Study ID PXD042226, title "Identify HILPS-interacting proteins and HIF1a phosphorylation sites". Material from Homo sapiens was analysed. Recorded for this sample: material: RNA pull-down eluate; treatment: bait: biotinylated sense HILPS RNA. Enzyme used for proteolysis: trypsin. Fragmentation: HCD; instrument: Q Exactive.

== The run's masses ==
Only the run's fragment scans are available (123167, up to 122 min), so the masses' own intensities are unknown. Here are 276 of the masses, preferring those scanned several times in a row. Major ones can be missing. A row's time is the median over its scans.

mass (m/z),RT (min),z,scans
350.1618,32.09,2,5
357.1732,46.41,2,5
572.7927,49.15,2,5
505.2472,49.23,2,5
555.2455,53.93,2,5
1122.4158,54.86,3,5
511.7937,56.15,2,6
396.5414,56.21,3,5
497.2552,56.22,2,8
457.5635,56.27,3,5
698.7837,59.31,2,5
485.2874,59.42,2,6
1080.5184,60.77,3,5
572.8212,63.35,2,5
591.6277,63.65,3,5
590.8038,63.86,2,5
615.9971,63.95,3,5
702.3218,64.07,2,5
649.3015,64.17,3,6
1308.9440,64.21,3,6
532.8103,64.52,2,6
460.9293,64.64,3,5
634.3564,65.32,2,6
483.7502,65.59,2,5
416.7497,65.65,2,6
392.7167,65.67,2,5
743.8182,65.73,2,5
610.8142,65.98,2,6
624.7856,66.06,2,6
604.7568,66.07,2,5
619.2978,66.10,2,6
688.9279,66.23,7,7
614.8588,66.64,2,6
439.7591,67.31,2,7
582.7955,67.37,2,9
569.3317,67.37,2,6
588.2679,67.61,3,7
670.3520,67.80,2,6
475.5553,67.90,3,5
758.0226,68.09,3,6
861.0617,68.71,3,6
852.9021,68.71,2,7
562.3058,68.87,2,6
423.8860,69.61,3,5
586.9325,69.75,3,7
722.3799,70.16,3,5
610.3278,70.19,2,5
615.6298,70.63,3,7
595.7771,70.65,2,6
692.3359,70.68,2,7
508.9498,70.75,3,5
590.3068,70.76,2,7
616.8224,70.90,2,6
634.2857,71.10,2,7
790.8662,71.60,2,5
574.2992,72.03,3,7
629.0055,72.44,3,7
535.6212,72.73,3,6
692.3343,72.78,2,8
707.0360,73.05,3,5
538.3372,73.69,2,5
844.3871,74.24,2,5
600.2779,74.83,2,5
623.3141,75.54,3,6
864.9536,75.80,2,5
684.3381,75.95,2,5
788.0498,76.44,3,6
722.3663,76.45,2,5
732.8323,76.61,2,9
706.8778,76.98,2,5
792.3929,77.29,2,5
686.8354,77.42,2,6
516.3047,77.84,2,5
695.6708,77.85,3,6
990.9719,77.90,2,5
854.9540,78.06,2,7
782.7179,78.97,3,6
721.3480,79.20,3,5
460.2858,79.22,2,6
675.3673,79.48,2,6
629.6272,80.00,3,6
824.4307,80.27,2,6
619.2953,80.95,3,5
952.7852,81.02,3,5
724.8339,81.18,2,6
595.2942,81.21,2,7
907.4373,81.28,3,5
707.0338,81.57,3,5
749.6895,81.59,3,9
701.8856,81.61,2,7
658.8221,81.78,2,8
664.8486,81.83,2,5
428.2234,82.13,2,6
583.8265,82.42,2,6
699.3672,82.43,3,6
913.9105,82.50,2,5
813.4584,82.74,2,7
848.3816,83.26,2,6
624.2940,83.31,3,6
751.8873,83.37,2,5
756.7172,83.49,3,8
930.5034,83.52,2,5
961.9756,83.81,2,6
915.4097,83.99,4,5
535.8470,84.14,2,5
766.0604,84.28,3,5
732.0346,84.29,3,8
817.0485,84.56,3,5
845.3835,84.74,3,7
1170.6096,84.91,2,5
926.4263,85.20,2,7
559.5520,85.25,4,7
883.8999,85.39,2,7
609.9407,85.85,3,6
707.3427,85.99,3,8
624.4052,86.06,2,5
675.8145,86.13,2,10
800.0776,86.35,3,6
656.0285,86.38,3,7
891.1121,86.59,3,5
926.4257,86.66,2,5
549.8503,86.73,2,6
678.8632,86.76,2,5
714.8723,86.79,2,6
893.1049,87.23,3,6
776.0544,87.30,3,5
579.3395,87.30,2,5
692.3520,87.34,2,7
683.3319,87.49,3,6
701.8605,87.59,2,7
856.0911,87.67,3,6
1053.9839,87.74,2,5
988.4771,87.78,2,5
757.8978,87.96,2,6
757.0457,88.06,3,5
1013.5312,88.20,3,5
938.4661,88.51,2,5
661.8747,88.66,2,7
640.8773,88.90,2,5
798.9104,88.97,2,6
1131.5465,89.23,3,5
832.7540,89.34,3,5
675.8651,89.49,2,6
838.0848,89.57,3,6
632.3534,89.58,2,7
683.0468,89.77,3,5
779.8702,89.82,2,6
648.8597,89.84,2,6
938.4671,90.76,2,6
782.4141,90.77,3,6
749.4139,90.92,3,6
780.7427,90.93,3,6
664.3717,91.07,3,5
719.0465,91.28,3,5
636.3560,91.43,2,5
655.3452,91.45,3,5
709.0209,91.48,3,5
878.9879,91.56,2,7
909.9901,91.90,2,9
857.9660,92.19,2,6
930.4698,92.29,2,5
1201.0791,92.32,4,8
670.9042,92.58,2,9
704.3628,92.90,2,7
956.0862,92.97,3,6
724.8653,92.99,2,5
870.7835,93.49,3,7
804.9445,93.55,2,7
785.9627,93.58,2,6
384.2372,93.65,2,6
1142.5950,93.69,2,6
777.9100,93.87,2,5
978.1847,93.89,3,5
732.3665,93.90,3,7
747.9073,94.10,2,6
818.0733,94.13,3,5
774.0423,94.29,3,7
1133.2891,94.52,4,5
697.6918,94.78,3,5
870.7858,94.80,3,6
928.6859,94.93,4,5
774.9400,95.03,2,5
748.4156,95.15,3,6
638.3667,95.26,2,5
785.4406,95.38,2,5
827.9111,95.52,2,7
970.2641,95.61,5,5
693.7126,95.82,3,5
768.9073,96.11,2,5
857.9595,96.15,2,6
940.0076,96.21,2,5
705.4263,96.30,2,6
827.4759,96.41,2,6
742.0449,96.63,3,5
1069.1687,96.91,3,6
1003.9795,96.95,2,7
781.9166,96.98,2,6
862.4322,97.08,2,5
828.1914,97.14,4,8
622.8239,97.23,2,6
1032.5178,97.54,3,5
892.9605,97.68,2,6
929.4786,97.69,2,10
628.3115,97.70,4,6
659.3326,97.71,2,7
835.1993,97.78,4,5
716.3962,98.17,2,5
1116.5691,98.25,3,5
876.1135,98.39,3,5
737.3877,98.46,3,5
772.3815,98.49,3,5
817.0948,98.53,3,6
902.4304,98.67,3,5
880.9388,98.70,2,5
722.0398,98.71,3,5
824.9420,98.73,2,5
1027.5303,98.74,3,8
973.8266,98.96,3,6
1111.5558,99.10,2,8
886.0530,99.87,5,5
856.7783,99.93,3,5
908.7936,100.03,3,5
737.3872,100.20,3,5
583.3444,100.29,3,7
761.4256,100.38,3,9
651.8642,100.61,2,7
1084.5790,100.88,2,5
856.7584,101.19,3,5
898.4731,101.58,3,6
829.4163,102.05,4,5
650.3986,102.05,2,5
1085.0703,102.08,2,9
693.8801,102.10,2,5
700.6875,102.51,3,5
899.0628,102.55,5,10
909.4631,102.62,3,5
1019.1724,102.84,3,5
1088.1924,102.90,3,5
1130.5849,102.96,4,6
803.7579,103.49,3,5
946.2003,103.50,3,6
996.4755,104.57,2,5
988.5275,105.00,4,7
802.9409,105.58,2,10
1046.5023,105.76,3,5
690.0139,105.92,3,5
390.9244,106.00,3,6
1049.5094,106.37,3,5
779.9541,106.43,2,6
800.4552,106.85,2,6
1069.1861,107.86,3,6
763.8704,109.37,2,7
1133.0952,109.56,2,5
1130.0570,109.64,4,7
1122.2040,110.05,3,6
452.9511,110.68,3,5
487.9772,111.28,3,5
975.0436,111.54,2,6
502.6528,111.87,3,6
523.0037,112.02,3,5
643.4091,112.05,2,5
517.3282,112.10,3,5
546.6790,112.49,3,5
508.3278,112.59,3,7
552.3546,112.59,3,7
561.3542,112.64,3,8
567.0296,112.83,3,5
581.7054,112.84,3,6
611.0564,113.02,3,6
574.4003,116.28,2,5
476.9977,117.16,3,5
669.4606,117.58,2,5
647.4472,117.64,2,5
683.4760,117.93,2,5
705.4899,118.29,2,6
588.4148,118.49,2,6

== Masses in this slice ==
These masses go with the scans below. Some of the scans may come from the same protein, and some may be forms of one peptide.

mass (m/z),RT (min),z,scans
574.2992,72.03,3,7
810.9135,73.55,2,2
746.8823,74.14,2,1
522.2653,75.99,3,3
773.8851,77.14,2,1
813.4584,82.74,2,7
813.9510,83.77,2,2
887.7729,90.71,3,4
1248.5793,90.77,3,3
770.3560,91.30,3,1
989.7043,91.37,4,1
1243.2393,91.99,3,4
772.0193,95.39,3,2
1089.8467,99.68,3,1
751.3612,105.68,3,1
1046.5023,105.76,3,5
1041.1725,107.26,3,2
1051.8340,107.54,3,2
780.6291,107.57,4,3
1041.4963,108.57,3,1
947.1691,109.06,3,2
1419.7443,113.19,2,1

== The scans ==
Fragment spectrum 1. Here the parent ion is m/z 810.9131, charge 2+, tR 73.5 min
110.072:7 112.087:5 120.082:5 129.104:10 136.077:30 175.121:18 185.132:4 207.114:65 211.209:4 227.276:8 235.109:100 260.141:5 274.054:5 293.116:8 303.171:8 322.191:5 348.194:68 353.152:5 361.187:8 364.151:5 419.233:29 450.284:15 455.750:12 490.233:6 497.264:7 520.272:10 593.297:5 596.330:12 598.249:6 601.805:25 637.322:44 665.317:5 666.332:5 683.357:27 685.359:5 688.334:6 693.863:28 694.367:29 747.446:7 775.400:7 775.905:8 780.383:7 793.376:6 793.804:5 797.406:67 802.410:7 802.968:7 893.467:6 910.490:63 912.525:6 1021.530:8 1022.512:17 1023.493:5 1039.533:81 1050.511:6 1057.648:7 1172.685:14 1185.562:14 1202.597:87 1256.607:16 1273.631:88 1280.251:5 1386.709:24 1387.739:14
First choice: AYIAYELNSVQH[+57.0215]R
Reliability: 75%
Runners-up: another sequence or form, 25%
Protein: Acetyl-CoA carboxylase 1 (ACACA, Q13085), if the peptide is right
Annotated peaks:
110.07,imm. H
112.09,imm. R-NH3
136.08,imm. Y
175.12,y1
207.11,a2
235.11,b2
293.12,internal YE
348.19,b3
364.15,internal AYE
419.23,b4
455.75,y7^2
497.26,y3
520.27,y8^2
593.30,y9-NH3^2
596.33,y4
601.81,y9^2
637.32,y10^2
666.33,y5-NH3
683.36,y5
685.36,y11-NH3^2
693.86,y11^2
694.37,y11^2 iso1
775.40,y12^2
775.91,y12^2 iso1
780.38,y6-NH3
797.41,y6
802.41,prec-NH3^2
893.47,y7-NH3
910.49,y7
1021.53,y8-H2O
1022.51,y8-NH3
1039.53,y8
1185.56,y9-NH3
1202.60,y9
1256.61,y10-NH3
1273.63,y10
1386.71,y11

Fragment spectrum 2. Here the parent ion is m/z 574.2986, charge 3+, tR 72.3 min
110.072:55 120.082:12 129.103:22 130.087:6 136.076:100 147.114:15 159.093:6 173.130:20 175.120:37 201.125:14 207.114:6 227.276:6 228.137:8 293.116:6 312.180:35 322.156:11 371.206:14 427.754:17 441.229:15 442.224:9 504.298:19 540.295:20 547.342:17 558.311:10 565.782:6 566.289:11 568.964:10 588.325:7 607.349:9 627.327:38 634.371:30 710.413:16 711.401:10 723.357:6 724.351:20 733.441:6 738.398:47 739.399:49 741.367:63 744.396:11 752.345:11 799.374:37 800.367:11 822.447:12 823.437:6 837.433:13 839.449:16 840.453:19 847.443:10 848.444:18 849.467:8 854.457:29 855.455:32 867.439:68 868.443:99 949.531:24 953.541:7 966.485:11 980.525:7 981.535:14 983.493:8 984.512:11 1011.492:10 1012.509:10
First choice: RAYIAYELNSVQ[+0.9840]HR
Reliability: 99%
Runners-up: none
Protein: Acetyl-CoA carboxylase 1 (ACACA, Q13085)
Annotated peaks:
110.07,imm. H
136.08,imm. Y
175.12,y1
228.14,internal LN
293.12,internal YE
312.18,y2
441.23,y3
504.30,b4
540.30,y4
558.31,b5-NH3
627.33,y5
723.36,y6-H2O
724.35,y6-NH3
738.40,b6
741.37,y6
837.43,y7-NH3
839.45,a7
854.46,y7
855.46,y7 iso1
867.44,b7
966.49,y8-NH3
980.53,b8
983.49,y8

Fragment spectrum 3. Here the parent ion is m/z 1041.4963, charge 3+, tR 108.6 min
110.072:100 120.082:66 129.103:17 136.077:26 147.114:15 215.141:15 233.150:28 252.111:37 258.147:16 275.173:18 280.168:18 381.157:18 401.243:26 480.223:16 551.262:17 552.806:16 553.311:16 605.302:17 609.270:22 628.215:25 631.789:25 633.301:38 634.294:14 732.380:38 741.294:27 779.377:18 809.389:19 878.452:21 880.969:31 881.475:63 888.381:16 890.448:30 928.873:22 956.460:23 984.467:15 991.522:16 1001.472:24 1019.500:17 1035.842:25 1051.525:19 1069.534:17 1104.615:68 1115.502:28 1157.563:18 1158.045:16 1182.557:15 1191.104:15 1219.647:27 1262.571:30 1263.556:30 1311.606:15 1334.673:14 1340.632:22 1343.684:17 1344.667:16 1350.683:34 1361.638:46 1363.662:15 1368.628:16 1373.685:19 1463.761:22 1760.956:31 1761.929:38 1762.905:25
First choice: HNQ[+0.9840]VESIFLSAIDMYGHQFC[+57.0215]IENLQK
Reliability: 85%
Runners-up: another sequence or form, 15%
Protein: Acetyl-CoA carboxylase 1 (ACACA, Q13085)
Annotated peaks:
110.07,imm. H
120.08,imm. F
129.10,y1-H2O
136.08,imm. Y
147.11,y1
252.11,b2
258.15,y2-NH3
275.17,y2
381.16,b3
480.22,b4
605.30,b11-H2O^2
609.27,b5
809.39,b7
956.46,b8
1035.84,prec-NH3^3
1051.53,y8
1069.53,b9
1157.56,y19^2
1373.69,y11

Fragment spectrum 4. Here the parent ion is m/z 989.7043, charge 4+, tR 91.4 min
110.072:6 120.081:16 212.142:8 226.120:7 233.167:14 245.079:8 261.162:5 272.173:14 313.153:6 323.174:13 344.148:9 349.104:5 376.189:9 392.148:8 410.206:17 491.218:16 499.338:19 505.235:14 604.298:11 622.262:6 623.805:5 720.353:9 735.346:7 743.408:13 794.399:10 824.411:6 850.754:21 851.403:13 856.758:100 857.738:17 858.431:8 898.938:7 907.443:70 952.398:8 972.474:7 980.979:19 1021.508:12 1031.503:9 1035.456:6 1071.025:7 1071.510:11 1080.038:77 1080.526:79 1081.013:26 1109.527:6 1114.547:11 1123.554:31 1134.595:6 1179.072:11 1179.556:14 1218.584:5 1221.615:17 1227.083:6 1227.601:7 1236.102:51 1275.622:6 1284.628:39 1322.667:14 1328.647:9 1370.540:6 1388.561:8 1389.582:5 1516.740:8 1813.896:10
First choice: IFDEVMGC[+57.0215]FSDSPPQSPTFPEAGHTSLYDEDKVPR
Reliability: 99%
Runners-up: none
Protein: Acetyl-CoA carboxylase 1 (ACACA, Q13085)
Annotated peaks:
110.07,imm. H
120.08,imm. F
226.12,internal PQ
233.17,a2
245.08,internal DE
261.16,b2
272.17,y2
313.15,internal PQS
323.17,internal PPQ
344.15,internal DEV
349.10,internal MGC[+57.0215]
376.19,b3
392.15,internal FDE
410.21,internal SPPQ
491.22,internal FDEV
499.34,y4
505.24,b4
604.30,b5
720.35,y19^3
735.35,b6
743.41,y6
794.40,y14^2
824.41,y22^3
856.76,y23^3
858.43,y7
898.94,y16-NH3^2
907.44,y16^2
952.40,b8
972.47,y17-NH3^2
980.98,y17^2
1021.51,y8
1031.50,y18^2
1071.03,y19-H2O^2
1071.51,y19-NH3^2
1080.04,y19^2
1114.55,y20-H2O^2
1123.55,y20^2
1134.60,y9
1179.07,y21-NH3^2
1221.62,y10
1227.08,y22-H2O^2
1227.60,y22-NH3^2
1236.10,y22^2
1275.62,y23-H2O^2
1284.63,y23^2
1322.67,y11
1370.54,b12-H2O
1388.56,b12
1516.74,y13
1813.90,y16

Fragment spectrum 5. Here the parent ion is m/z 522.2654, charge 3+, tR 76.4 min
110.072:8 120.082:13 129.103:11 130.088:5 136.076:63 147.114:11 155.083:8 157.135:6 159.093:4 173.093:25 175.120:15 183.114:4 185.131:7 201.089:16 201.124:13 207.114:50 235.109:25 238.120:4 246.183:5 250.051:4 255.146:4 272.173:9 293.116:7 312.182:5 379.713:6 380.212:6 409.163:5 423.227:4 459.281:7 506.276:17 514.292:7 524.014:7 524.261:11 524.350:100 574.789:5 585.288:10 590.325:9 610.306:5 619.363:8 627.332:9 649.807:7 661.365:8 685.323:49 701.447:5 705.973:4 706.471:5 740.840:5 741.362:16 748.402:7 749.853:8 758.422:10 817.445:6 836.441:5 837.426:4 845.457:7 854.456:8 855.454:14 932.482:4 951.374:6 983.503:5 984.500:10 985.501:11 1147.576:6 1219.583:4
Compared with scan 2, this peptide measures about 156.10 Da lighter. Shared peaks include that scan's y1, y2, y5, y6, y7 and y8.
First choice: AYIAYELNSVQ[+0.9840]HR
Reliability: 90%
Runners-up: none
Protein: Acetyl-CoA carboxylase 1 (ACACA, Q13085)
Annotated peaks:
110.07,imm. H
136.08,imm. Y
175.12,y1
207.11,a2
235.11,b2
312.18,y2
610.31,y5-NH3
627.33,y5
741.36,y6
836.44,y7-H2O
837.43,y7-NH3
854.46,y7
983.50,y8

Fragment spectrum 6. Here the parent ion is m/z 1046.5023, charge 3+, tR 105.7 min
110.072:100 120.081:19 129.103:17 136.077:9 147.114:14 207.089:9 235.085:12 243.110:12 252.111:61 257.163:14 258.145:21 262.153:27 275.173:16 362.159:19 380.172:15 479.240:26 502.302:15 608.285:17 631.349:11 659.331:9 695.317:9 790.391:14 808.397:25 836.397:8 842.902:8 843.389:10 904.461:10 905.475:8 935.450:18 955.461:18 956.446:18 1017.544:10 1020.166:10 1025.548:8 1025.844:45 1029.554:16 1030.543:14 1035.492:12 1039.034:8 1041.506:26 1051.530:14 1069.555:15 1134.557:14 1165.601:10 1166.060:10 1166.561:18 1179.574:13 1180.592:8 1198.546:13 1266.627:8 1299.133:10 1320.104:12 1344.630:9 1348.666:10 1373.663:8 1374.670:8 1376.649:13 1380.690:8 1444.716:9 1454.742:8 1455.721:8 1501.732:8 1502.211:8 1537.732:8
Relative to scan 3, this peptide measures about 15.02 Da heavier. The peaks in common include scan 3's b2, y1, y2, y8 and y11.
First choice: HNQVESIFLSAIDM[+15.9949]YGHQFC[+57.0215]IENLQK
Reliability: 99%
Runners-up: none
Protein: Acetyl-CoA carboxylase 1 (ACACA, Q13085)
Annotated peaks:
110.07,imm. H
120.08,imm. F
129.10,y1-H2O
136.08,imm. Y
147.11,y1
235.09,b2-NH3
243.11,internal NQ
252.11,b2
257.16,y2-H2O
258.15,y2-NH3
275.17,y2
362.16,b3-H2O
380.17,b3
479.24,b4
502.30,y4
608.29,b5
631.35,y5
695.32,b6
790.39,b7-H2O
808.40,b7
904.46,y7
955.46,b8
956.45,y15^2
1035.49,y17^2
1051.53,y8
1373.66,y11
1374.67,y11 iso1
1454.74,b13

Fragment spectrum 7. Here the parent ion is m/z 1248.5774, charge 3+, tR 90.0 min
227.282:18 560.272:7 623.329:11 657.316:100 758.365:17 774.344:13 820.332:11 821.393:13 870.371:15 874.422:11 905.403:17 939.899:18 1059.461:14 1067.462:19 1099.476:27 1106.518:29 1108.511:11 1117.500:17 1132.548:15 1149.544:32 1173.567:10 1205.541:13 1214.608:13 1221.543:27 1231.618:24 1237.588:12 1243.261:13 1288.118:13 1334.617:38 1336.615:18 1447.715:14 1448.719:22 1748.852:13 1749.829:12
First choice: M[+15.9949]SFSSNLNHYGM[+15.9949]THVASVSDVLLDNSFTPPC[+57.0215]QR
Reliability: 90%
Runners-up: none
Protein: Acetyl-CoA carboxylase 1 (ACACA, Q13085)
Annotated peaks:
560.27,y4
657.32,y5
758.37,y6
820.33,b14^2
905.40,b16^2
939.90,b17-H2O^2
1099.48,b20^2
1106.52,y9
1205.54,b22^2
1221.54,y10
1334.62,y11
1447.72,y12
1448.72,y12 iso1
1748.85,y15

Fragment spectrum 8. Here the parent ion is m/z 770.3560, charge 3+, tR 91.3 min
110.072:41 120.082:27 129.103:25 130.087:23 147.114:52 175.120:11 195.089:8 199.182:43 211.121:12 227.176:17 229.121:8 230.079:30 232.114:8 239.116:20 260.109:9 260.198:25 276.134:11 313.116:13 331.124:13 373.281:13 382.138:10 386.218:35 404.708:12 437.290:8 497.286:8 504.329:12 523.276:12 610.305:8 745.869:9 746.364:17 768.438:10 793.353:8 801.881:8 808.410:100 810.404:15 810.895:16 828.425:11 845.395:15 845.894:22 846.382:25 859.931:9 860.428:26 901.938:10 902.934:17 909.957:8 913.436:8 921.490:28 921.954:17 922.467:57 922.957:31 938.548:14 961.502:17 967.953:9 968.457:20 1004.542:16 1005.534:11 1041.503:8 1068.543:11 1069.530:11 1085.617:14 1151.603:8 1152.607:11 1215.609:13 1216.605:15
First choice: DNTC[+57.0215]VVEFQFM[+15.9949]LPTSHPNR with an M+1 precursor
Reliability: 65%
Runners-up: DNTC[+57.0215]VVEFQ[+0.9840]FM[+15.9949]LPTSHPNR, 25%; another sequence or form, 10%
Deamidation and a 13C precursor both add about 1 Da.
Protein: Acetyl-CoA carboxylase 1 (ACACA, Q13085)
Annotated peaks (best match):
110.07,imm. H
120.08,imm. F
175.12,y1
230.08,b2
313.12,b3-H2O
331.12,b3
386.22,y3
404.71,y7^2
523.28,y4
610.31,y5
745.87,y12^2
746.36,y12^2 iso1
801.88,y13-NH3^2
808.41,y7
810.40,y13^2
859.93,y14^2
860.43,y14^2 iso1
921.49,y8
1068.54,y9
1151.60,y10-CH4SO
1152.61,y10-CH4SO iso1
1215.61,y10
1216.61,y10 iso1

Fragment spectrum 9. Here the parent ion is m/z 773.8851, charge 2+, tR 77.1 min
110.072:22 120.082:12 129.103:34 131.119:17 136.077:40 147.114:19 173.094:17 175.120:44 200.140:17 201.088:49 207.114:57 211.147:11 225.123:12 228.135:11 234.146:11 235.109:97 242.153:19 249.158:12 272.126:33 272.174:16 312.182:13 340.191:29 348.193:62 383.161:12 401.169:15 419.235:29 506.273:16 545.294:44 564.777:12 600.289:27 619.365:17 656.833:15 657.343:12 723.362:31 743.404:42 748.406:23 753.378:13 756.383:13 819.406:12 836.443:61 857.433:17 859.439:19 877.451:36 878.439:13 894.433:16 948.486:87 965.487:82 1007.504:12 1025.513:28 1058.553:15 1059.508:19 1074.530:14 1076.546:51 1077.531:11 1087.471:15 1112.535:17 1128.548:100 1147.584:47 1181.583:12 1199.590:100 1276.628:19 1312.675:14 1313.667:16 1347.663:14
First choice: AYIAYELNSVQ[-17.0265]HR
Reliability: 40%
Runners-up: AYIAYELN[-17.0265]SVQHR, 35%; another sequence or form, 25%
These differ only in where the modification sits.
Protein: Acetyl-CoA carboxylase 1 (ACACA, Q13085), if the peptide is right
Annotated peaks (best match):
110.07,imm. H
136.08,imm. Y
175.12,y1
200.14,internal LN-CO
207.11,a2
228.14,internal LN
235.11,b2
312.18,y2
348.19,b3
419.24,b4
564.78,y9^2
600.29,y10^2
656.83,y11^2
723.36,y6
819.41,y7-NH3
836.44,y7
965.49,y8
1007.50,b9-H2O
1025.51,b9
1128.55,y9
1181.58,y10-H2O
1199.59,y10
1312.68,y11

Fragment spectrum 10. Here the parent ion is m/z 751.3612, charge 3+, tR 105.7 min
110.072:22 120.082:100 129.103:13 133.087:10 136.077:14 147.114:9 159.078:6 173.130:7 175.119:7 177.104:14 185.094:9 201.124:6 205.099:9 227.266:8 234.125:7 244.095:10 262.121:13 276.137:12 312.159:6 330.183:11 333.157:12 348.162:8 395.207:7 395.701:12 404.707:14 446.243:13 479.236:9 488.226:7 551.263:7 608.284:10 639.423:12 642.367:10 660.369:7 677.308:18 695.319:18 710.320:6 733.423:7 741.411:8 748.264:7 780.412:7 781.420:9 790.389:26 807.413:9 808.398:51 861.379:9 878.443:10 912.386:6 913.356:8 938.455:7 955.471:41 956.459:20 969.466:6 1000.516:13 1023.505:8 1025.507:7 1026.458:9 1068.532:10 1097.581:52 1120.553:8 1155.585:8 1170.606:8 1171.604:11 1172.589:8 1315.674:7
Compared with scan 6, this peptide measures about 885.42 Da lighter. Shared peaks include scan 6's b4, b5, b6, b7 and b8.
First choice: HNQVESIFLSAIDM[+15.9949]YGHQF
Reliability: 99%
Runners-up: none
Protein: Acetyl-CoA carboxylase 1 (ACACA, Q13085) (or a close relative)
Annotated peaks:
110.07,imm. H
120.08,imm. F
136.08,imm. Y
159.08,internal SA
173.13,internal SI-CO
201.12,internal SI
276.14,y2-H2O
348.16,b6^2
395.70,b7-H2O^2
404.71,b7^2
479.24,b4
488.23,y4
608.28,b5
677.31,b6-H2O
695.32,b6
790.39,b7-H2O
808.40,b7
913.36,y7
938.46,b8-NH3
955.47,b8
1026.46,y8
1155.59,b10

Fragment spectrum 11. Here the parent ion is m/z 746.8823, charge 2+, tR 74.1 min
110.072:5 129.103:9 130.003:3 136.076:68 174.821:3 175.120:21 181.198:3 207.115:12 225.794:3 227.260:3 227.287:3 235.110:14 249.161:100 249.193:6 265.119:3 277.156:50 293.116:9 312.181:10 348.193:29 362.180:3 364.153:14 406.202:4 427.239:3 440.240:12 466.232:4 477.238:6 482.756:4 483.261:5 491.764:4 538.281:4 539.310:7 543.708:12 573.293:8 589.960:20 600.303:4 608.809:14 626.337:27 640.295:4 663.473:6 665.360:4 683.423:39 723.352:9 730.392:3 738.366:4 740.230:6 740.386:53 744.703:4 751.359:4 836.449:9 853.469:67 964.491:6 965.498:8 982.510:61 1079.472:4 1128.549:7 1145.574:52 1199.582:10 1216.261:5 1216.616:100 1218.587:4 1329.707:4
Against scan 2, this peptide measures about 228.12 Da lighter. The peaks in common include that scan's y1 and y2. Shifted by that mass: that scan's y7 to 626.34 (y5 here).
First choice: YIAYELNSVQHR
Reliability: 99%
Runners-up: none
Protein: Acetyl-CoA carboxylase 1 (ACACA, Q13085)
Annotated peaks:
110.07,imm. H
136.08,imm. Y
175.12,y1
207.12,internal AY-CO
235.11,internal AY
249.16,a2
265.12,internal YE-CO
277.16,b2
293.12,internal YE
312.18,y2
348.19,b3
362.18,y6-NH3^2
364.15,internal AYE
406.20,internal YEL
427.24,y7^2
440.24,y3
477.24,internal IAYE
482.76,y8-H2O^2
483.26,y8-H2O^2 iso1
491.76,y8^2
539.31,y4
573.29,y9^2
600.30,y10-NH3^2
608.81,y10^2
626.34,y5
640.30,b5
665.36,y11^2
723.35,y6-NH3
738.37,prec-NH3^2
740.39,y6
836.45,y7-NH3
853.47,y7
964.49,y8-H2O
965.50,y8-NH3
982.51,y8
1128.55,y9-NH3
1145.57,y9
1199.58,y10-NH3
1216.62,y10
1329.71,y11

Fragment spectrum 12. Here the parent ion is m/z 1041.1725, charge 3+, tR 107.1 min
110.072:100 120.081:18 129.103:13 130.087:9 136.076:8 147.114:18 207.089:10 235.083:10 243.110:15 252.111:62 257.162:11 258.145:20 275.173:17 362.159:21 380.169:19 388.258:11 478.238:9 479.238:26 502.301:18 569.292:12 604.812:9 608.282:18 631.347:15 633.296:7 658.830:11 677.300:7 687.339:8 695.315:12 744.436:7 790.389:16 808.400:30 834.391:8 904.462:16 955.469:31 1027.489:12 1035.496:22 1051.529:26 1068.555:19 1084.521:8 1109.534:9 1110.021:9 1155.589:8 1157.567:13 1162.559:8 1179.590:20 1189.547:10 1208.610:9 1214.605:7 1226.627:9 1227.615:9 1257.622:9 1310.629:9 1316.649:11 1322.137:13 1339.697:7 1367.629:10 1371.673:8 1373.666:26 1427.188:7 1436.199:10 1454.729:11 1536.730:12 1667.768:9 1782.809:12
Against scan 3, the neutral mass is about 0.97 Da lighter. Shared peaks include that scan's b2, y1, y2, y8, y11 and y19^2. Shifted by that mass: that scan's b7 to 808.40, b8 to 955.47, b9 to 1068.56.
First choice: HNQVESIFLSAIDMYGHQFC[+57.0215]IENLQK
Reliability: 99%
Runners-up: none
Protein: Acetyl-CoA carboxylase 1 (ACACA, Q13085)
Annotated peaks:
110.07,imm. H
120.08,imm. F
129.10,y1-H2O
130.09,y1-NH3
136.08,imm. Y
147.11,y1
235.08,b2-NH3
243.11,internal NQ
252.11,b2
257.16,y2-H2O
258.15,y2-NH3
275.17,y2
362.16,b3-H2O
380.17,b3
388.26,y3
478.24,b8^2
479.24,b4
502.30,y4
569.29,b10-H2O^2
604.81,b11-H2O^2
608.28,b5
631.35,y5
658.83,y10^2
677.30,b6-H2O
687.34,y11^2
695.32,b6
744.44,y6
790.39,b7-H2O
808.40,b7
834.39,y13^2
904.46,y7
955.47,b8
1027.49,y17^2
1035.50,prec-NH3^3
1051.53,y8
1068.56,b9
1109.53,b19^2
1155.59,b10
1157.57,y19^2
1162.56,y9-NH3
1179.59,y9
1189.55,b20^2
1208.61,b11-H2O
1226.63,b11
1257.62,y21^2
1316.65,y10
1322.14,y22^2
1339.70,b12
1367.63,b23^2
1371.67,y23^2
1373.67,y11
1427.19,y24-NH3^2
1454.73,b13
1536.73,y12
1667.77,y13
1782.81,y14

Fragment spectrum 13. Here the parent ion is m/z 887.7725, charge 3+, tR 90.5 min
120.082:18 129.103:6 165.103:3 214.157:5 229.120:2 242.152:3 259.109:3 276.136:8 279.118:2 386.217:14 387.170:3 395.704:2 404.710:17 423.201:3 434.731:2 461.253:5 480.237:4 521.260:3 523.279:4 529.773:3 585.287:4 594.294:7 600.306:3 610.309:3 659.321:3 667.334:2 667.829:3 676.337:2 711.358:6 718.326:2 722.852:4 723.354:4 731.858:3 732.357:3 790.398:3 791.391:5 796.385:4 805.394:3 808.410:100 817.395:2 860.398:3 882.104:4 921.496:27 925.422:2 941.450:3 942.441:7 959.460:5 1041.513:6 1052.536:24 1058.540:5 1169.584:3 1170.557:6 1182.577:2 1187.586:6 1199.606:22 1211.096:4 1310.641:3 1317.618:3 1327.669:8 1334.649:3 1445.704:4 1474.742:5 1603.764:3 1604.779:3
First choice: QLKDNTC[+57.0215]VVEFQFMLPTSHPNR
Reliability: 99%
Runners-up: none
Protein: Acetyl-CoA carboxylase 1 (ACACA, Q13085)
Annotated peaks:
120.08,imm. F
214.16,a2
229.12,internal VE
242.15,b2
276.14,internal FQ
279.12,internal FM
386.22,y3
395.70,y7-H2O^2
404.71,y7^2
423.20,internal PTSH
461.25,y8^2
480.24,b8^2
521.26,b9-NH3^2
523.28,y4
529.77,b9^2
585.29,b10-H2O^2
594.29,b10^2
600.31,y10^2
610.31,y5
659.32,b11-NH3^2
667.83,b11^2
711.36,y6
722.85,b12-H2O^2
723.35,b12-H2O^2 iso1
731.86,b12^2
732.36,b12^2 iso1
790.40,y7-H2O
791.39,y7-NH3
796.39,b13-H2O^2
805.39,b13^2
808.41,y7
860.40,b7
882.10,prec-NH3^3
921.50,y8
941.45,b8-H2O
942.44,b8-NH3
959.46,b8
1041.51,b9-NH3
1052.54,y9
1058.54,b9
1170.56,b10-NH3
1182.58,y10-NH3
1187.59,b10
1199.61,y10
1310.64,y11-NH3
1317.62,b11-NH3
1327.67,y11
1334.65,b11
1474.74,y12

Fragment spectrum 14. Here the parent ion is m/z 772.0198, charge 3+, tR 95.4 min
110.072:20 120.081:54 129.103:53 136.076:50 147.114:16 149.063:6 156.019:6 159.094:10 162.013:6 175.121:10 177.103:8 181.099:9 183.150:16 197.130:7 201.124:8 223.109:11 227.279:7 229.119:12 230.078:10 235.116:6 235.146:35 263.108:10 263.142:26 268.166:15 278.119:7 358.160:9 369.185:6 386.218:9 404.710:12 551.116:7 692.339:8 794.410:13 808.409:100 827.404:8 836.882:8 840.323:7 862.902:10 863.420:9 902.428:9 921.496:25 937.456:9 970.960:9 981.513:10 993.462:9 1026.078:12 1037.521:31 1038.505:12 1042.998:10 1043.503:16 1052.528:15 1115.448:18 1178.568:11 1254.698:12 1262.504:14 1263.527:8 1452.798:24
Compared with scan 13, this peptide measures about 347.26 Da lighter. Shared peaks include that scan's y3, y7, y7^2, y8 and y9. Moved by the same mass: scan 13's b10 to 840.32 (b7 here).
First choice: DNTC[+57.0215]VVEFQFMLPTSHPNR + a sodium ion in place of a proton (+21.982 Da) (site open)
Reliability: 90%
Runners-up: none
Protein: Acetyl-CoA carboxylase 1 (ACACA, Q13085)
Annotated peaks:
110.07,imm. H
120.08,imm. F
175.12,y1
230.08,b2
369.19,y3-NH3
386.22,y3
404.71,y7^2
808.41,y7
840.32,b7
862.90,y14^2
921.50,y8
1043.00,y17^2
1043.50,y17^2 iso1
1052.53,y9
1115.45,b9
1262.50,b10

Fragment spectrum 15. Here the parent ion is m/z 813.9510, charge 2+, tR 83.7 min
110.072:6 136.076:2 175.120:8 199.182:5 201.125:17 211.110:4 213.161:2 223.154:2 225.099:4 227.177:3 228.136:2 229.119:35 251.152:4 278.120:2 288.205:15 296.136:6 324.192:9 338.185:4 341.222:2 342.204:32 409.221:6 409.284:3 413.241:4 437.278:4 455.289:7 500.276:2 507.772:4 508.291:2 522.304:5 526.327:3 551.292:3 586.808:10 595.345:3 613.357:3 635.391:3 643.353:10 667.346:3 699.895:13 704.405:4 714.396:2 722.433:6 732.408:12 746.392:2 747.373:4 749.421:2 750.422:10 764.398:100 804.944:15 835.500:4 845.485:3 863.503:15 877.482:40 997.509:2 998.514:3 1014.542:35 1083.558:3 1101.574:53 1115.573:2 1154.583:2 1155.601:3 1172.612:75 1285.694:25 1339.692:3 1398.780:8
First choice: Q[+0.9840]VLIASHLPSYELR
Reliability: 99%
Runners-up: none
Protein: Acetyl-CoA carboxylase 1 (ACACA, Q13085)
Annotated peaks:
110.07,imm. H
136.08,imm. Y
175.12,y1
199.18,internal LI-CO
201.13,a2
211.11,b2-H2O
213.16,internal VL
225.10,internal SH
227.18,internal LI
229.12,b2
251.15,internal HL
288.21,y2
296.14,internal ASH
324.19,b3-H2O
338.19,internal SHL
342.20,b3
409.22,internal IASH
437.28,b4-H2O
455.29,b4
507.77,y8^2
526.33,b5
551.29,y9^2
586.81,y10^2
595.35,b6-H2O
613.36,b6
643.35,y11^2
667.35,y5
699.90,y12^2
732.41,b7-H2O
746.39,y6-H2O
747.37,y6-NH3
749.42,y13^2
750.42,b7
764.40,y6
804.94,prec-H2O^2
845.49,b8-H2O
863.50,b8
877.48,y7
997.51,y8-NH3
1014.54,y8
1083.56,y9-H2O
1101.57,y9
1172.61,y10
1285.69,y11
1339.69,b12
1398.78,y12

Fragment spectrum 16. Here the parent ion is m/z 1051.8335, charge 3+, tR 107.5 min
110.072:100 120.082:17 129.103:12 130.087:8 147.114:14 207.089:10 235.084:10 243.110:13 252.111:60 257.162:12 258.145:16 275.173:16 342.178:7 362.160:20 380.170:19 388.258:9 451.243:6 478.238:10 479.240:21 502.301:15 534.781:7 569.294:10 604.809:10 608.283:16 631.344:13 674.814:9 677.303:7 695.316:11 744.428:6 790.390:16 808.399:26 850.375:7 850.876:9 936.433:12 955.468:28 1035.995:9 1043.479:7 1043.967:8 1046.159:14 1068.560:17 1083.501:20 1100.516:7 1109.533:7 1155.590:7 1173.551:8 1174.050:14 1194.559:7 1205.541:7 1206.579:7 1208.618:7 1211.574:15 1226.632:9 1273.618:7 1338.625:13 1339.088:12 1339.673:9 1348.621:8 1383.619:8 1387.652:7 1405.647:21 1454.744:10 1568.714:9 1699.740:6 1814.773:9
First choice: unknown

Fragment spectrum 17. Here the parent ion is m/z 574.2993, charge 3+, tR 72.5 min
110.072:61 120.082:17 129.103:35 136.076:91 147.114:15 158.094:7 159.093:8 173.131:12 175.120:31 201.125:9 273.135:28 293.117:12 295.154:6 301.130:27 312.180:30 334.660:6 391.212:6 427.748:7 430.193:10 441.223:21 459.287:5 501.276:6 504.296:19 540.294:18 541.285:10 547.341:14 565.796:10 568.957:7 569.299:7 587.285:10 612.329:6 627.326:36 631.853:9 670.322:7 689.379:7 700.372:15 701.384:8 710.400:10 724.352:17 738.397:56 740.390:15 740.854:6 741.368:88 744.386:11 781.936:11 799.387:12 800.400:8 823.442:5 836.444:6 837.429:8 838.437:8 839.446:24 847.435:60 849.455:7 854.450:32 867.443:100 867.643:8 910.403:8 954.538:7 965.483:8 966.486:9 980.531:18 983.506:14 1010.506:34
Same precursor as scan 2 and at about the same time. Recurring here: scan 2's y1, y2, y3, y4, y5, y6, y7 and y8.
First choice: RAYIAYELNSVQ[+0.9840]HR
Reliability: 99%
Runners-up: none
Protein: Acetyl-CoA carboxylase 1 (ACACA, Q13085)
Annotated peaks:
110.07,imm. H
136.08,imm. Y
158.09,y1-NH3
175.12,y1
293.12,internal YE
295.15,y2-NH3
312.18,y2
391.21,b3
430.19,internal NSVQ[+0.9840]
441.22,y3
504.30,b4
540.29,y4
627.33,y5
710.40,a6
738.40,b6
741.37,y6
836.44,y7-H2O
837.43,y7-NH3
838.44,y7-NH3 iso1
839.45,a7
854.45,y7
867.44,b7
965.48,y8-H2O
966.49,y8-H2O iso1
980.53,b8
983.51,y8

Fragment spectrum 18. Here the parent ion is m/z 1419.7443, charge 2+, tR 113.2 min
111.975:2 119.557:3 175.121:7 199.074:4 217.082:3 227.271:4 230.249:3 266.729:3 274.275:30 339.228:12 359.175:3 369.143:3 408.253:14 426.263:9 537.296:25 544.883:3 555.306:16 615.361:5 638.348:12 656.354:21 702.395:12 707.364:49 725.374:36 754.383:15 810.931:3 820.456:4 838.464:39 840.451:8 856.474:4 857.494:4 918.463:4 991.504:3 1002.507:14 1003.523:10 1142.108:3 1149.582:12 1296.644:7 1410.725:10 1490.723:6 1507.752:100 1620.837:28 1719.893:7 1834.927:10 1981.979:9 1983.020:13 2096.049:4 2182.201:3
First choice: LILSETSIFDVLPNFFYHSNQVVR
Reliability: 90%
Runners-up: none
Protein: Acetyl-CoA carboxylase 1 (ACACA, Q13085)
Annotated peaks:
175.12,y1
199.07,internal SE-H2O
217.08,internal SE
359.18,internal PNF
615.36,y5
702.40,y6
754.38,y12^2
810.93,y13^2
857.49,b8
991.50,y16^2
1002.51,y8
1149.58,y9
1296.64,y10
1410.73,prec-H2O^2
1490.72,y12-NH3
1507.75,y12
1620.84,y13
1719.89,y14
1834.93,y15
1981.98,y16
1983.02,b17-NH3

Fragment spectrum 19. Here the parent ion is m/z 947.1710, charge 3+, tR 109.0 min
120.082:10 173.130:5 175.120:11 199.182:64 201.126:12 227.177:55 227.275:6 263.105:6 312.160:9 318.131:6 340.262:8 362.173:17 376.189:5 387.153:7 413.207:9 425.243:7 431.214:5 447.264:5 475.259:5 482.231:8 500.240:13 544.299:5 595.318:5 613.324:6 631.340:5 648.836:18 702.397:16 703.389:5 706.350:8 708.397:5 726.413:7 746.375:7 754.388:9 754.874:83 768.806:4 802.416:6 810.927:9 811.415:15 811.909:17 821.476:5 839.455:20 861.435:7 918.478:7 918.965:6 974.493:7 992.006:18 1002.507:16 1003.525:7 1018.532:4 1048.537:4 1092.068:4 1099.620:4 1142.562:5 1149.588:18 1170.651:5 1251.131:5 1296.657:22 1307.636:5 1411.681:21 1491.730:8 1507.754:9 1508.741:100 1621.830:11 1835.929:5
Against scan 18, the neutral mass is about 1.02 Da heavier. The peaks in common include scan 18's y1, y6, y8, y9 and y10. Shifted by that mass, divided by the ion's charge: scan 18's y12 to 1508.74, y12^2 to 754.87, y13 to 1621.83, y15 to 1835.93, y16^2 to 992.01.
First choice: LILSETSIFDVLPN[+0.9840]FFYHSNQVVR
Reliability: 99%
Runners-up: none
Protein: Acetyl-CoA carboxylase 1 (ACACA, Q13085)
Annotated peaks:
120.08,imm. F
173.13,internal LS-CO
175.12,y1
199.18,a2
201.13,internal LS
227.18,b2
263.11,internal FD
318.13,internal SET
340.26,b3
362.17,internal FDV
376.19,internal IFD
425.24,internal DVLP
431.21,internal LSET
475.26,internal IFDV
648.84,y10^2
702.40,y6
706.35,y11^2
726.41,b7-H2O
754.87,y12^2
802.42,y13-H2O^2
811.42,y13^2
839.46,y7
918.48,y15^2
992.01,y16^2
1002.51,y8
1048.54,y17^2
1092.07,y18^2
1142.56,y19^2
1149.59,y9
1296.66,y10
1411.68,y11
1491.73,y12-NH3
1508.74,y12
1621.83,y13
1835.93,y15

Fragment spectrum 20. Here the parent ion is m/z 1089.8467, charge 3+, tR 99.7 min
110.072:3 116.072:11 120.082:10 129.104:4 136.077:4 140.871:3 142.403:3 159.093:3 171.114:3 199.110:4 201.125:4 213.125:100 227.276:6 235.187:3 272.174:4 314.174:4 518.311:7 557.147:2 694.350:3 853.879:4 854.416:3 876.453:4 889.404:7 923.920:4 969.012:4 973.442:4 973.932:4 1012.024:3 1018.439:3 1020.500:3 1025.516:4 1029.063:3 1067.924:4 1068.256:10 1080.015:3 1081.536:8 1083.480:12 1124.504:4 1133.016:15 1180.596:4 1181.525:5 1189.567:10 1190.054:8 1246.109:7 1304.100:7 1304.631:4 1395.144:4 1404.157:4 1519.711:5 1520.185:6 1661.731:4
First choice: MSFSSNLNHYGMTHVASVSDVLLDNSFTPP
Reliability: 90%
Runners-up: none
Protein: Acetyl-CoA carboxylase 1 (ACACA, Q13085)
Annotated peaks:
110.07,imm. H
116.07,y1
120.08,imm. F
136.08,imm. Y
171.11,internal VA
199.11,internal TP
213.13,y2
314.17,y3
853.88,b15^2
889.40,b16^2
923.92,b17-H2O^2
973.44,b18-H2O^2
973.93,b18-NH3^2
1018.44,b9
1083.48,b20^2
1124.50,b21-NH3^2
1133.02,b21^2
1181.53,b10
1189.57,b22^2
1246.11,b23^2
1304.63,y12
1395.14,b26-H2O^2
1404.16,b26^2
1519.71,b28-NH3^2

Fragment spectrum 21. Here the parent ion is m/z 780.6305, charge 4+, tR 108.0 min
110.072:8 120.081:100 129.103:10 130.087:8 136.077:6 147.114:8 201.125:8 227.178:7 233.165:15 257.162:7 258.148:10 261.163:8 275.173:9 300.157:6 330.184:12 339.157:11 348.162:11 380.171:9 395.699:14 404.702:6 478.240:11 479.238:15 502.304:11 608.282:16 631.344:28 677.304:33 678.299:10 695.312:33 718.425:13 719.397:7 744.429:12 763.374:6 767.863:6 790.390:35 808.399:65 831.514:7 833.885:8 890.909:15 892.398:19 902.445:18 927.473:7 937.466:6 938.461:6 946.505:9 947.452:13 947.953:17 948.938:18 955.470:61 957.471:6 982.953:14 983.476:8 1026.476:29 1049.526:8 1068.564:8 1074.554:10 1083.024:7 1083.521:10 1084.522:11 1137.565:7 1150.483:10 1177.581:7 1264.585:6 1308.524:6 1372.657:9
Relative to scan 6, the neutral mass is about 17.99 Da lighter. The peaks in common include scan 6's b5, b6, b7, b8, y1, y2, y4 and y5. Moved by the same mass, divided by the ion's charge: scan 6's y15^2 to 947.45, y17^2 to 1026.48.
First choice: HNQVESIFLSAID[-18.0106]M[+15.9949]YGHQFC[+57.0215]IENLQK
Reliability: 85%
Runners-up: another sequence or form, 15%
Protein: Acetyl-CoA carboxylase 1 (ACACA, Q13085)
Annotated peaks:
110.07,imm. H
120.08,imm. F
129.10,y1-H2O
130.09,y1-NH3
136.08,imm. Y
147.11,y1
201.13,internal SI
233.17,internal IF-CO
257.16,y2-H2O
258.15,y2-NH3
261.16,internal IF
275.17,y2
339.16,b6-H2O^2
348.16,b6^2
380.17,b3
395.70,b7-H2O^2
404.70,b7^2
478.24,b8^2
479.24,b4
502.30,y4
608.28,b5
631.34,y5
677.30,b6-H2O
678.30,b6-NH3
695.31,b6
744.43,y6
790.39,b7-H2O
808.40,b7
833.89,y13-NH3^2
890.91,y14^2
927.47,a8
937.47,b8-H2O
938.46,b8-H2O iso1
947.45,y15^2
947.95,y15^2 iso1
955.47,b8
982.95,y16^2
1026.48,y17^2
1068.56,b9
1083.02,y18^2
1083.52,y18^2 iso1
1137.57,b10-H2O

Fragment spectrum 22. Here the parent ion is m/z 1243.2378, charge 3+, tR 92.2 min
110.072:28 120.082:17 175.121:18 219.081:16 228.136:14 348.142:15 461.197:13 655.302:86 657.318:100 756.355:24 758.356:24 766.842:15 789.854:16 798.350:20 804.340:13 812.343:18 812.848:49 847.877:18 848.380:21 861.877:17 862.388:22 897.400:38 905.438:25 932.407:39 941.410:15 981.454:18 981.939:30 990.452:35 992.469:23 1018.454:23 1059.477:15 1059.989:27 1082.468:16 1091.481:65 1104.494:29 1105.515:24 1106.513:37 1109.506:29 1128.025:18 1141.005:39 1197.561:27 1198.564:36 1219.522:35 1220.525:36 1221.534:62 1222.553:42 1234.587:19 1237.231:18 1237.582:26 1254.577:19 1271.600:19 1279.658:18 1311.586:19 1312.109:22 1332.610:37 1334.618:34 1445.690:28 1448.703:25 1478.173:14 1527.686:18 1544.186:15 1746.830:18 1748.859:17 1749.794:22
Against scan 7, this peptide measures about 16.02 Da lighter. Recurring here: scan 7's y5, y6, y9, y10, y11 and y15. Shifted by that mass, divided by the ion's charge: that scan's b16^2 to 897.40, b20^2 to 1091.48.
First choice: MSFSSNLNHYGM[+15.9949]THVASVSDVLLDNSFTPPC[+57.0215]QR
Reliability: 99%
Runners-up: none
Protein: Acetyl-CoA carboxylase 1 (ACACA, Q13085)
Annotated peaks:
110.07,imm. H
120.08,imm. F
175.12,y1
219.08,b2
228.14,internal NL
348.14,b3-H2O
657.32,y5
758.36,y6
812.34,b14^2
861.88,b15^2
897.40,b16^2
905.44,y7
932.41,b17-NH3^2
981.45,b18-H2O^2
981.94,b18-NH3^2
990.45,b18^2
992.47,y8
1018.45,b9
1082.47,b20-H2O^2
1091.48,b20^2
1106.51,y9
1141.01,b21^2
1197.56,b22^2
1220.53,b11-H2O
1221.53,y10
1237.23,prec-H2O^3
1237.58,prec-NH3^3
1311.59,b24^2
1334.62,y11
1527.69,b28-NH3^2
1746.83,y31-NH3^2
1748.86,y15

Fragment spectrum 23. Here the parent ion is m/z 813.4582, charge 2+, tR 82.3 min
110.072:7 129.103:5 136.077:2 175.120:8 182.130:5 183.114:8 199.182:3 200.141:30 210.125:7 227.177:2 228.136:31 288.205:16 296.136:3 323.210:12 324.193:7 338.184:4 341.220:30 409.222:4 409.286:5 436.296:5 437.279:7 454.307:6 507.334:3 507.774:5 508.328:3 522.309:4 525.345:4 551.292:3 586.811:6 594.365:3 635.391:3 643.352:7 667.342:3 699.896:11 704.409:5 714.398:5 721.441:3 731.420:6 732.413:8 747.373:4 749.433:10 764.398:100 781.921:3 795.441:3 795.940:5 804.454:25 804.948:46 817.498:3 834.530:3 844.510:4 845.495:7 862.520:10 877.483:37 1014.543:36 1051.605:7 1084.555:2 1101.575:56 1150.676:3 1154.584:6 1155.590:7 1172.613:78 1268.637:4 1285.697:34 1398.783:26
Against scan 15, the neutral mass is about 0.99 Da lighter. Recurring here: scan 15's y9, y9^2, y10, y10^2, y11, y11^2, y12 and y12^2. Shifted by that mass: that scan's b2 to 228.14, b3 to 341.22, b4 to 454.31, b5 to 525.35, b7 to 749.43.
First choice: QVLIASHLPSYELR
Reliability: 99%
Runners-up: none
Protein: Acetyl-CoA carboxylase 1 (ACACA, Q13085)
Annotated peaks:
110.07,imm. H
136.08,imm. Y
175.12,y1
199.18,internal LI-CO
200.14,a2
210.13,b2-H2O
227.18,internal LI
228.14,b2
288.21,y2
296.14,internal ASH
323.21,b3-H2O
324.19,b3-NH3
338.18,internal SHL
341.22,b3
409.22,internal IASH
436.30,b4-H2O
437.28,b4-NH3
454.31,b4
507.33,b5-H2O
507.77,y8^2
525.35,b5
551.29,y9^2
586.81,y10^2
594.37,b6-H2O
643.35,y11^2
667.34,y5
699.90,y12^2
721.44,a7
731.42,b7-H2O
732.41,b7-NH3
747.37,y6-NH3
749.43,b7
764.40,y6
804.45,prec-H2O^2
804.95,prec-NH3^2
834.53,a8
844.51,b8-H2O
845.50,b8-NH3
862.52,b8
877.48,y7
1014.54,y8
1084.56,y9-NH3
1101.58,y9
1155.59,y10-NH3
1172.61,y10
1285.70,y11
1398.78,y12

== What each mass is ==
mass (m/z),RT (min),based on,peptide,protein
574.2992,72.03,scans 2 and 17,RAYIAYELNSVQ[+0.9840]HR,ACACA
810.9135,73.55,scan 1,AYIAYELNSVQH[+57.0215]R (uncertain),"ACACA, if the peptide is right"
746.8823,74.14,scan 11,YIAYELNSVQHR,ACACA
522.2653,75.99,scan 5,AYIAYELNSVQ[+0.9840]HR,ACACA
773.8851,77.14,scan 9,AYIAYELNSVQ[-17.0265]HR (only a guess),"ACACA, if the peptide is right"
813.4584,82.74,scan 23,QVLIASHLPSYELR,ACACA
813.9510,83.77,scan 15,Q[+0.9840]VLIASHLPSYELR,ACACA
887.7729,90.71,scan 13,QLKDNTC[+57.0215]VVEFQFMLPTSHPNR,ACACA
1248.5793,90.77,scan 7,M[+15.9949]SFSSNLNHYGM[+15.9949]THVASVSDVLLDNSFTPPC[+57.0215]QR,ACACA
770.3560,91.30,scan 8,DNTC[+57.0215]VVEFQFM[+15.9949]LPTSHPNR with an M+1 precursor (uncertain),ACACA
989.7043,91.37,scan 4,IFDEVMGC[+57.0215]FSDSPPQSPTFPEAGHTSLYDEDKVPR,ACACA
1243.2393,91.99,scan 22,MSFSSNLNHYGM[+15.9949]THVASVSDVLLDNSFTPPC[+57.0215]QR,ACACA
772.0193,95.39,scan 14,DNTC[+57.0215]VVEFQFMLPTSHPNR + a sodium ion in place of a proton (+21.982 Da) (site open),ACACA
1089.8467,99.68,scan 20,MSFSSNLNHYGMTHVASVSDVLLDNSFTPP,ACACA
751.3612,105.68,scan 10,HNQVESIFLSAIDM[+15.9949]YGHQF,ACACA (or a close relative)
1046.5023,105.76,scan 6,HNQVESIFLSAIDM[+15.9949]YGHQFC[+57.0215]IENLQK,ACACA
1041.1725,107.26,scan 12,HNQVESIFLSAIDMYGHQFC[+57.0215]IENLQK,ACACA
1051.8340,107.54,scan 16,unassigned,-
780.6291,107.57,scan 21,HNQVESIFLSAID[-18.0106]M[+15.9949]YGHQFC[+57.0215]IENLQK,ACACA
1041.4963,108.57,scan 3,HNQ[+0.9840]VESIFLSAIDMYGHQFC[+57.0215]IENLQK,ACACA
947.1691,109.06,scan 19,LILSETSIFDVLPN[+0.9840]FFYHSNQVVR,ACACA
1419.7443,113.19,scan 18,LILSETSIFDVLPNFFYHSNQVVR,ACACA

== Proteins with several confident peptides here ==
- Scans 2, 3, 4, 5, 6, 7, 8, 10, 11, 12, 13, 14, 15, 17, 18, 19, 20, 21, 22 and 23: 12 peptides of Acetyl-CoA carboxylase 1 (ACACA, Q13085). These scans cover residues 1083-1146, 1156-1191, 1200-1232 and 1248-1282 of its 2346 residues. 1 of the peptides could also come from a close relative. Scans 1 and 9 may belong here too.